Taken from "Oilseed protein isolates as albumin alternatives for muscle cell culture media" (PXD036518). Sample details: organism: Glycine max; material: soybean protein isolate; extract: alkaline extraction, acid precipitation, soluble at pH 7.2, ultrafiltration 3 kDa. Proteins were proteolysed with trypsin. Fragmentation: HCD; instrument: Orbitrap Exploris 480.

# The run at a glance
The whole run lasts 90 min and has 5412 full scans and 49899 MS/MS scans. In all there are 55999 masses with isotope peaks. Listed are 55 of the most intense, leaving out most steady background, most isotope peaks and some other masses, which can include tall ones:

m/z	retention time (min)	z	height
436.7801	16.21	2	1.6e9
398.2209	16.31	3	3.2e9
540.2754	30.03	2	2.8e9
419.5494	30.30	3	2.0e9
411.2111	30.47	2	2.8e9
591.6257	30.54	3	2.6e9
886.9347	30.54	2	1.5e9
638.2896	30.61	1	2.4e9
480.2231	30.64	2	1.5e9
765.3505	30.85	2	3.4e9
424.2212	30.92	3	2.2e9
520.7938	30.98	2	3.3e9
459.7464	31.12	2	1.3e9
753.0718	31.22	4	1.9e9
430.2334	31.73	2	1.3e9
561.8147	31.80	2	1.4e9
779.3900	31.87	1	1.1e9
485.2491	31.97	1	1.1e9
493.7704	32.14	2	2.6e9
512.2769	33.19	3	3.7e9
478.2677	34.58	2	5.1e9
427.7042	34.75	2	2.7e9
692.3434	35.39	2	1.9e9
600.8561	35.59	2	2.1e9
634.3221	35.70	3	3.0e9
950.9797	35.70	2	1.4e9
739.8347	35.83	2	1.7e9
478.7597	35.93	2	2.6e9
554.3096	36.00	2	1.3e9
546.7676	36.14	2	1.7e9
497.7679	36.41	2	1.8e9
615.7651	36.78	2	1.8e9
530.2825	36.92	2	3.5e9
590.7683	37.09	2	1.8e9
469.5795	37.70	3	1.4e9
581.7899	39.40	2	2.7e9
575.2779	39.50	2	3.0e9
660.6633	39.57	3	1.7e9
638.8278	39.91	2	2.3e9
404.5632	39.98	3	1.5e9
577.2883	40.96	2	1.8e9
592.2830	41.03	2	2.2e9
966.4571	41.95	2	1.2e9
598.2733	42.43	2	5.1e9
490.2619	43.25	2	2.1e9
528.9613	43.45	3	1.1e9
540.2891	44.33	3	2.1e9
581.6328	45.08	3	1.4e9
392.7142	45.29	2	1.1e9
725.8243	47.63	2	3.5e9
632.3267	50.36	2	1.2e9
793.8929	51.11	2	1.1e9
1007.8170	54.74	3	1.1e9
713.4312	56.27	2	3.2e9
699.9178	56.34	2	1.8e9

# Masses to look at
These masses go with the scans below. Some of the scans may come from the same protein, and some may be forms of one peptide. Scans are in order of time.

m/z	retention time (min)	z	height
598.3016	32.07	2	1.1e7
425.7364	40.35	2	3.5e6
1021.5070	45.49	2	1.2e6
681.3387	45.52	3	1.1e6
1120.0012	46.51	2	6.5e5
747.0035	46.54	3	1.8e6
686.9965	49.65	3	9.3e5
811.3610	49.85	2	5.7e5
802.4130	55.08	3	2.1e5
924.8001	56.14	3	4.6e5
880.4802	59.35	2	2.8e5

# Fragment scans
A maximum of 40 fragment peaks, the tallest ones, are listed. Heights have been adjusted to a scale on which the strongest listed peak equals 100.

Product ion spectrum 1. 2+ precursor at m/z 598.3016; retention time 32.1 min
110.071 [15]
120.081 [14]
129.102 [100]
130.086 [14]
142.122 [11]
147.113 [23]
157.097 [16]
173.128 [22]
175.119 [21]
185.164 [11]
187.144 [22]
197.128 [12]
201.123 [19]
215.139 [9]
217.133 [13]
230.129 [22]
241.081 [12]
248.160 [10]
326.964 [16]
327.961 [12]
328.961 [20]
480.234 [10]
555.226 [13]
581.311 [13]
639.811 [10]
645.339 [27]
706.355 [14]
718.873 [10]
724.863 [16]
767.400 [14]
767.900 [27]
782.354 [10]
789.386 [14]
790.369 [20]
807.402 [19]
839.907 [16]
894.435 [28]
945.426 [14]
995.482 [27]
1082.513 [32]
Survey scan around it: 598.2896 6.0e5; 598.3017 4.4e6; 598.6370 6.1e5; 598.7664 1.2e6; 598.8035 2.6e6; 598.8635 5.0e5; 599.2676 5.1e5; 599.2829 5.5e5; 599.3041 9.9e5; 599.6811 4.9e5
Marked peaks: 129.10 is y1-H2O, 130.09 is y1-NH3, 147.11 is y1, 173.13 is a2, 201.12 is b2, 706.36 is y6, 789.39 is y7-H2O, 790.37 is y7-NH3, 807.40 is y7, 894.44 is y8, 995.48 is y9, 1082.51 is y10
Candidates, best first: {"ISTSTNC[Carbamidomethyl]ATIK": 0.98}
Protein: Non-specific lipid-transfer protein (LOC100817318, C6TFC1)

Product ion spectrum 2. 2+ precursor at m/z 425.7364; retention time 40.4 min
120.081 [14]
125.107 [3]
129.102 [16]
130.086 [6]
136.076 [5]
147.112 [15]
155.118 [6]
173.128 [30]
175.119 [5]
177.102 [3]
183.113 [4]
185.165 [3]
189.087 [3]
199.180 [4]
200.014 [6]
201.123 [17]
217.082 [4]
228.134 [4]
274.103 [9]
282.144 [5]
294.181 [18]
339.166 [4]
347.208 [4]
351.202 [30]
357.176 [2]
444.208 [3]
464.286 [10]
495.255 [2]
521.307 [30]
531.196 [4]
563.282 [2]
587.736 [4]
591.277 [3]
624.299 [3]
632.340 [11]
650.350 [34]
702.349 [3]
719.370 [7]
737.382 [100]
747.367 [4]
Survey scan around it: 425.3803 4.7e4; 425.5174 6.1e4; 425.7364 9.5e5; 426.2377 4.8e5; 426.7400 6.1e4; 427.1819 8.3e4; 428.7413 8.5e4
Marked peaks: 120.08 is immonium F, 129.10 is y1-H2O, 130.09 is y1-NH3, 147.11 is y1, 173.13 is a2, 183.11 is b2-H2O, 189.09 is internal SE-CO, 201.12 is b2, 217.08 is internal SE, 228.13 is internal GLG, 274.10 is internal SEG, 294.18 is y2, 351.20 is y3, 357.18 is internal EGLG, 464.29 is y4, 521.31 is y5, 632.34 is y6-H2O, 650.35 is y6, 719.37 is y7-H2O, 737.38 is y7
Candidates, best first: {"LSEGLGFK": 0.99}
Protein: 51 kDa seed maturation protein (PGMPM10, Q39801)

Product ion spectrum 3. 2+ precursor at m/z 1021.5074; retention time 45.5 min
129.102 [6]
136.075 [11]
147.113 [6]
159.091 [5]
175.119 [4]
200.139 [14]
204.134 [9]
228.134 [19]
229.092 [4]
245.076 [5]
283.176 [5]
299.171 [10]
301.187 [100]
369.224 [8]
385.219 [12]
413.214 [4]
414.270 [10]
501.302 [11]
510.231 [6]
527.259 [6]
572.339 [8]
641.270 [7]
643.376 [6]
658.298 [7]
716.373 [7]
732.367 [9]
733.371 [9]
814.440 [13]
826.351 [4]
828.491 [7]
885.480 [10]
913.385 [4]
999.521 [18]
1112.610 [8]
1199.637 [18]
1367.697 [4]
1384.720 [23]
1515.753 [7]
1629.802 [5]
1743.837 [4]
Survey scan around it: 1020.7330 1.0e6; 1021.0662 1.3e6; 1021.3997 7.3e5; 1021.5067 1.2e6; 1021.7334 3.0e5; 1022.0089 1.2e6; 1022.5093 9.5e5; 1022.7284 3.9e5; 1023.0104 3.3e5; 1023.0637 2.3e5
Marked peaks: 129.10 is y1-H2O, 147.11 is y1, 200.14 is a2, 204.13 is y2, 228.13 is b2, 229.09 is internal NN, 283.18 is y3-H2O, 299.17 is b3, 301.19 is y3, 385.22 is a4, 413.21 is b4, 414.27 is y4, 501.30 is y5, 510.23 is b5-NH3, 527.26 is b5, 572.34 is y6, 641.27 is b6-NH3, 643.38 is y7, 658.30 is b6, 814.44 is y9, 826.35 is b8-NH3, 885.48 is y10, 913.39 is b9-NH3, 999.52 is y11, 1112.61 is y12, 1199.64 is y13, 1367.70 is y15-NH3, 1384.72 is y15, 1515.75 is y16, 1629.80 is y17, 1743.84 is y18
Candidates, best first: {"NLANNMGQSLNAGNAASLPGK": 0.99}
Protein: Non-specific lipid-transfer protein (LOC100817318, C6TFC1)

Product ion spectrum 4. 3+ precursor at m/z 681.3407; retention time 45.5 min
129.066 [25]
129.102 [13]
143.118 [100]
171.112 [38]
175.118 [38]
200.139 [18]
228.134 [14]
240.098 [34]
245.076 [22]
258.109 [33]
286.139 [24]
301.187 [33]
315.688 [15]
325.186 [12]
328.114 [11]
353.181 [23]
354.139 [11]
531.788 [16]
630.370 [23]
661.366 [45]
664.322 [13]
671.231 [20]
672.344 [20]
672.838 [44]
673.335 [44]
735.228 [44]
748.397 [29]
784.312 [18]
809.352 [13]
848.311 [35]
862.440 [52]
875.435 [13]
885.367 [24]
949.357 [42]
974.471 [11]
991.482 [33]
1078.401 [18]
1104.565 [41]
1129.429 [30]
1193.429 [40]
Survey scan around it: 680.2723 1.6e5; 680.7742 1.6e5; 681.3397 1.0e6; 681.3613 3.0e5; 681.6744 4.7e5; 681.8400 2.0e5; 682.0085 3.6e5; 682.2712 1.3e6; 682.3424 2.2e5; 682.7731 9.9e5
Marked peaks: 129.10 is y1-H2O, 200.14 is a2, 228.13 is b2, 301.19 is y3
Candidates, best first: {"NLANNMGQSLNAGNAASLPGK": 0.60, "none of these": 0.40}
Protein: Non-specific lipid-transfer protein (LOC100817318, C6TFC1), if the peptide is right

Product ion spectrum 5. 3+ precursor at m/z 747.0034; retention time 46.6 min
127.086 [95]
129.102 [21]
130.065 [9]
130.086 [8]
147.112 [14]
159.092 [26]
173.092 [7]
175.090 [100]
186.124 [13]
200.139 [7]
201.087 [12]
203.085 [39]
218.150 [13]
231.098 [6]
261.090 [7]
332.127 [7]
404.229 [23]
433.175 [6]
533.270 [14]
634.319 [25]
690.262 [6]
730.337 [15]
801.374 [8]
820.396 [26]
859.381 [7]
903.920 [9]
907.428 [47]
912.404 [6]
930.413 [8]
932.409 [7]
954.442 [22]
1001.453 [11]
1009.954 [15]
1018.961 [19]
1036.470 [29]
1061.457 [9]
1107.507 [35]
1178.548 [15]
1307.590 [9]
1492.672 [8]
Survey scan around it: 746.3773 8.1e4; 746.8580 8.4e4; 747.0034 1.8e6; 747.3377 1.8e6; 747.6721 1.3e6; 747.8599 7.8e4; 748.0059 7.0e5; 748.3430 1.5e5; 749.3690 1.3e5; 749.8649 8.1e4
Marked peaks: 129.10 is y1-H2O, 130.09 is y1-NH3, 147.11 is y1, 159.09 is immonium W, 173.09 is internal EA-CO, 175.09 is a2, 186.12 is internal GK, 200.14 is y2-H2O, 201.09 is internal EA, 203.09 is b2, 218.15 is y2, 231.10 is internal ET, 261.09 is internal ME, 332.13 is b3, 404.23 is y3, 433.18 is b4, 533.27 is y4, 634.32 is y5, 820.40 is y6, 903.92 is y16(2+), 907.43 is y7, 932.41 is b9, 954.44 is y17(2+), 1009.95 is y18-H2O(2+), 1018.96 is y18(2+), 1036.47 is y8, 1061.46 is b10, 1107.51 is y9, 1178.55 is y10, 1307.59 is y11, 1492.67 is y13
Candidates, best first: {"AMETGKEGQEAAESWTEWAK": 0.99}
Protein: 51 kDa seed maturation protein (PGMPM10, Q39801)

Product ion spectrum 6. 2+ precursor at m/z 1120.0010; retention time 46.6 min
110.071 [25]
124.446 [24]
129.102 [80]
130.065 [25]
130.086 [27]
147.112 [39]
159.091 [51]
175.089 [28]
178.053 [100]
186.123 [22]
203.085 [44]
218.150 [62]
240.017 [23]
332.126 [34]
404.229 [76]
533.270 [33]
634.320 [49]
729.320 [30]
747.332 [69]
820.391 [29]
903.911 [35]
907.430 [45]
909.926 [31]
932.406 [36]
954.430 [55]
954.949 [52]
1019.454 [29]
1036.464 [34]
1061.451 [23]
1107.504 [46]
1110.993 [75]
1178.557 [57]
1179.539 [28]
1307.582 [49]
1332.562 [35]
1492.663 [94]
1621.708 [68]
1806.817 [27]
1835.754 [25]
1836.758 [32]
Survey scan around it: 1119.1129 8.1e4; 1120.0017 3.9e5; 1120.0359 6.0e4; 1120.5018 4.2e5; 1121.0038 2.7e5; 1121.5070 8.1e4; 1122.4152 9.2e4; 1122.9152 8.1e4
The same neutral mass as scan 5, at another charge and at about the same time. The peaks in common include that scan's y7, y8, y9, y10, y11, y13, y16(2+) and y17(2+).
Marked peaks: 129.10 is y1-H2O, 130.09 is y1-NH3, 147.11 is y1, 159.09 is immonium W, 175.09 is a2, 186.12 is internal GK, 203.09 is b2, 218.15 is y2, 332.13 is b3, 404.23 is y3, 533.27 is y4, 634.32 is y5, 729.32 is b7-H2O, 747.33 is b7, 820.39 is y6, 903.91 is y16(2+), 907.43 is y7, 932.41 is b9, 954.43 is y17(2+), 1019.45 is y8-NH3, 1036.46 is y8, 1061.45 is b10, 1107.50 is y9, 1110.99 is precursor-H2O(2+), 1178.56 is y10, 1307.58 is y11, 1332.56 is b13, 1492.66 is y13, 1621.71 is y14, 1806.82 is y16, 1835.75 is b17, 1836.76 is b17 13C
Candidates, best first: {"AMETGKEGQEAAESWTEWAK": 0.99}
Protein: 51 kDa seed maturation protein (PGMPM10, Q39801)

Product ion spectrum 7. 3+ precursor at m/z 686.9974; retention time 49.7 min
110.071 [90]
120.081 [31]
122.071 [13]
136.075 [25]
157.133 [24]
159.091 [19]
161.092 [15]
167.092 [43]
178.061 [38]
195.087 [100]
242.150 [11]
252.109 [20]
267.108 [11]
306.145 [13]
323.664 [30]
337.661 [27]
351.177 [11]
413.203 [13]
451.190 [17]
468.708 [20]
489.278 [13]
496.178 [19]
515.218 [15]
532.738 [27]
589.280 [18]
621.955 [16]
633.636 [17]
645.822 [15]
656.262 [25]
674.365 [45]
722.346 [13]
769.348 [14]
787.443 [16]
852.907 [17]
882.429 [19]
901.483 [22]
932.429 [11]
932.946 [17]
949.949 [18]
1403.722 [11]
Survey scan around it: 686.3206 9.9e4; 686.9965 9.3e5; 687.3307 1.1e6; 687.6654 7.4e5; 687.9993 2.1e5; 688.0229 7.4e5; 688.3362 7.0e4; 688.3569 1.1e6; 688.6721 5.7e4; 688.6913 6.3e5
Marked peaks: 110.07 is immonium H, 120.08 is immonium F, 159.09 is immonium W, 161.09 is y2, 167.09 is a2, 195.09 is b2, 242.15 is internal QI, 252.11 is b3, 267.11 is internal HE, 337.66 is b6(2+), 351.18 is b4, 468.71 is b8(2+), 532.74 is b9(2+), 589.28 is b10(2+), 645.82 is b11(2+), 656.26 is y7, 769.35 is y8, 882.43 is y9, 932.95 is y17(2+), 949.95 is b17(2+), 1403.72 is b12
Candidates, best first: {"GHGVWHFDQILLHEGGDAA": 0.99}
Protein: Ferritin (Fer2-2, I7AI86)

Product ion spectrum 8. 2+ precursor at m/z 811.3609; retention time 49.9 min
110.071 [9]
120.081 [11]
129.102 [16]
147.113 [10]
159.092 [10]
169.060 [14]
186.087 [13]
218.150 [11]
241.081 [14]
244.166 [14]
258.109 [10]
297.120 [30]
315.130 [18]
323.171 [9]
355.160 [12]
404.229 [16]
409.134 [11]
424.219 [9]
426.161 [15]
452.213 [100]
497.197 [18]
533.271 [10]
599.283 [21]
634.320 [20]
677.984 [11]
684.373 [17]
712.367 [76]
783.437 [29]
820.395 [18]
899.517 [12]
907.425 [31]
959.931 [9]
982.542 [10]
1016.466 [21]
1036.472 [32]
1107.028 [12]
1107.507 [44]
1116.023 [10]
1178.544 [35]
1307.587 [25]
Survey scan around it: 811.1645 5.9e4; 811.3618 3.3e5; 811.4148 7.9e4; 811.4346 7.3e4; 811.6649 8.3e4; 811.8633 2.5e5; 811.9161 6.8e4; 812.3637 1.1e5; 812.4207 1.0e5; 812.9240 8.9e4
Relative to scan 6, the neutral mass is about 617.28 Da lighter. The peaks in common include that scan's y4, y5, y6, y7, y8, y9, y10 and y11. Shifted by that mass: that scan's b9 to 315.13 (b3 here).
Marked peaks: 129.10 is y1-H2O, 147.11 is y1, 159.09 is immonium W, 169.06 is b2-H2O, 186.09 is internal GQ, 218.15 is y2, 258.11 is internal QE, 297.12 is b3-H2O, 315.13 is b3, 404.23 is y3, 426.16 is b4-H2O, 497.20 is b5-H2O, 533.27 is y4, 634.32 is y5, 820.40 is y6, 907.43 is y7, 1036.47 is y8, 1107.51 is y9, 1178.54 is y10, 1307.59 is y11
Candidates, best first: {"EGQEAAESWTEWAK": 0.99}
Protein: 51 kDa seed maturation protein (PGMPM10, Q39801)

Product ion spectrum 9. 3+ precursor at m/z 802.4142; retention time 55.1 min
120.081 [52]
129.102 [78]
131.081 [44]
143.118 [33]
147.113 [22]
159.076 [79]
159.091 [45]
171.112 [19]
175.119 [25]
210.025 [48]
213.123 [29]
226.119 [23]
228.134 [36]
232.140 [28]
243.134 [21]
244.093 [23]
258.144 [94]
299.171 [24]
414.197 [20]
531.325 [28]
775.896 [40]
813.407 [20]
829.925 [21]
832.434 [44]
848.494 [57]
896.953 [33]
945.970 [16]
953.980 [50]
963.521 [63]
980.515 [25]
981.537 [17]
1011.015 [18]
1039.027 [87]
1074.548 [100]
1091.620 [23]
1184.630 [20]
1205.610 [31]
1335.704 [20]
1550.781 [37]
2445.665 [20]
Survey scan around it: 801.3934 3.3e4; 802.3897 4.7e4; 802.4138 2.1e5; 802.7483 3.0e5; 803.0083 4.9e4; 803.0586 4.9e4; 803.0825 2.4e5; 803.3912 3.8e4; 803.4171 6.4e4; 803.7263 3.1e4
Marked peaks: 120.08 is immonium F, 131.08 is a2, 143.12 is internal AV-CO, 159.08 is b2, 171.11 is internal AV, 175.12 is y1, 228.13 is internal LN, 232.14 is y2, 243.13 is internal EI, 244.09 is internal NE, 258.14 is b3, 299.17 is internal AVAG, 414.20 is internal GLNE, 531.33 is y5, 775.90 is y14(2+), 832.43 is y15(2+), 848.49 is y8, 896.95 is y16(2+), 953.98 is y17(2+), 963.52 is y9, 1039.03 is y19(2+), 1074.55 is y20(2+), 1091.62 is y10, 1550.78 is y14
Candidates, best first: {"SAVAGLNEISENEKN[Deamidated]GFISLVGR": 0.99}
Protein: UTP--glucose-1-phosphate uridylyltransferase (LOC100790112, I1MBR7)

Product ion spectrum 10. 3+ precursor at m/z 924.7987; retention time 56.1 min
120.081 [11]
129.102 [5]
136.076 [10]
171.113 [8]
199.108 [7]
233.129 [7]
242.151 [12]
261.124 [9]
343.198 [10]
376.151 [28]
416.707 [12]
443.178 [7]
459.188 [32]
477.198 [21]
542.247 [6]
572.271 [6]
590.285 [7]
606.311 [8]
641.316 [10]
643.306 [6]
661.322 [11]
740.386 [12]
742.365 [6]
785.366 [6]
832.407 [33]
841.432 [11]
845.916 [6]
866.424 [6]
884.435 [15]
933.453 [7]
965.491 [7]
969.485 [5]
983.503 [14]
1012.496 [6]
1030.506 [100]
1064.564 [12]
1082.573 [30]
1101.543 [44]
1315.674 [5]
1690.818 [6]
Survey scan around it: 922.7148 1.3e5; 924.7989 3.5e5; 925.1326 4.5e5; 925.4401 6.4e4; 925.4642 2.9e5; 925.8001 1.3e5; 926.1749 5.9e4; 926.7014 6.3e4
Marked peaks: 129.10 is y1-H2O, 136.08 is immonium Y, 171.11 is internal TP-CO, 199.11 is internal TP, 233.13 is internal PY-CO, 242.15 is b2, 261.12 is internal PY, 343.20 is b3, 376.15 is internal PYD, 416.71 is y8(2+), 443.18 is internal PTDE, 477.20 is internal PYDT, 542.25 is internal PTDEV, 590.29 is internal PYDTL, 606.31 is y6, 641.32 is internal PTDEVV, 661.32 is internal PYDTLA, 785.37 is b7, 832.41 is y8, 845.92 is y16(2+), 866.42 is b8-H2O, 884.44 is b8, 933.45 is y9, 965.49 is b9-H2O, 983.50 is b9, 1012.50 is y10-H2O, 1030.51 is y10, 1064.56 is b10-H2O, 1082.57 is b10, 1101.54 is y11, 1315.67 is y13, 1690.82 is y16
Candidates, best first: {"IQTPTDEVVVPYDTLAPTPEGSSEVK": 0.90}
Protein: UTP--glucose-1-phosphate uridylyltransferase (LOC100790112, I1MBR7)

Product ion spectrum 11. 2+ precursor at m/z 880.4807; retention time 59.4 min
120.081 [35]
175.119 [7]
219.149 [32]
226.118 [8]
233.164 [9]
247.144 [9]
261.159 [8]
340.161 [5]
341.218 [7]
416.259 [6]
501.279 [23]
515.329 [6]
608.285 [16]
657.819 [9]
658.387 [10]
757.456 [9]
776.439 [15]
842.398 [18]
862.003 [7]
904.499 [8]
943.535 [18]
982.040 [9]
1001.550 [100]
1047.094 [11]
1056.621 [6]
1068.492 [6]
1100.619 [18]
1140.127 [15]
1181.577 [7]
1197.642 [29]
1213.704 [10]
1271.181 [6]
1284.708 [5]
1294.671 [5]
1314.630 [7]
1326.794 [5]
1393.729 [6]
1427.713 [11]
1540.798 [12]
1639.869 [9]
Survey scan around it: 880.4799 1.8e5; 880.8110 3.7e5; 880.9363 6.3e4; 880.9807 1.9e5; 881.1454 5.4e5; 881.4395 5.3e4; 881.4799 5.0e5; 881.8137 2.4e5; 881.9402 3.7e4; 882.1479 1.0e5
Marked peaks: 120.08 is immonium F, 233.16 is a2, 261.16 is b2, 658.39 is y6, 757.46 is y7, 943.54 is y8, 1056.62 is y9, 1284.71 is y11
Candidates, best first: {"IFNTNNLWVNLNAVK": 0.90}
Protein: UTP--glucose-1-phosphate uridylyltransferase (LOC100790112, I1MBR7)

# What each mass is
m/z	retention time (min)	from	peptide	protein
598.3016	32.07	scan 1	ISTSTNC[Carbamidomethyl]ATIK	Non-specific lipid-transfer protein (C6TFC1)
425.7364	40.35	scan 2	LSEGLGFK	PGMPM10
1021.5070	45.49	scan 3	NLANNMGQSLNAGNAASLPGK	Non-specific lipid-transfer protein (C6TFC1)
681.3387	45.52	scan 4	NLANNMGQSLNAGNAASLPGK (uncertain)	Non-specific lipid-transfer protein (C6TFC1), if the peptide is right
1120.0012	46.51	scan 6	AMETGKEGQEAAESWTEWAK	PGMPM10
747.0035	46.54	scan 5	AMETGKEGQEAAESWTEWAK	PGMPM10
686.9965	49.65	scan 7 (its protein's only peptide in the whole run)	GHGVWHFDQILLHEGGDAA	Fer2-2 (rests on one peptide)
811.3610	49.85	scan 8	EGQEAAESWTEWAK	PGMPM10
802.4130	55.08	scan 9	SAVAGLNEISENEKN[Deamidated]GFISLVGR	UTP--glucose-1-phosphate uridylyltransferase (I1MBR7)
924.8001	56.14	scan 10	IQTPTDEVVVPYDTLAPTPEGSSEVK	UTP--glucose-1-phosphate uridylyltransferase (I1MBR7)
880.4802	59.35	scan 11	IFNTNNLWVNLNAVK	UTP--glucose-1-phosphate uridylyltransferase (I1MBR7)

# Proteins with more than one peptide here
- Scans 1 and 3: 2 peptides of Non-specific lipid-transfer protein (LOC100817318, C6TFC1). These scans cover residues 82-102 and 111-121 of its 122 residues. Scan 4 may belong here too.
- Scans 2, 5, 6 and 8: 3 peptides of 51 kDa seed maturation protein (PGMPM10, Q39801). These scans cover residues 52-71 and 74-81 of its 473 residues.
- Scans 9, 10 and 11: 3 peptides of UTP--glucose-1-phosphate uridylyltransferase (LOC100790112, I1MBR7). These scans cover residues 13-35, 49-74 and 291-305 of its 469 residues.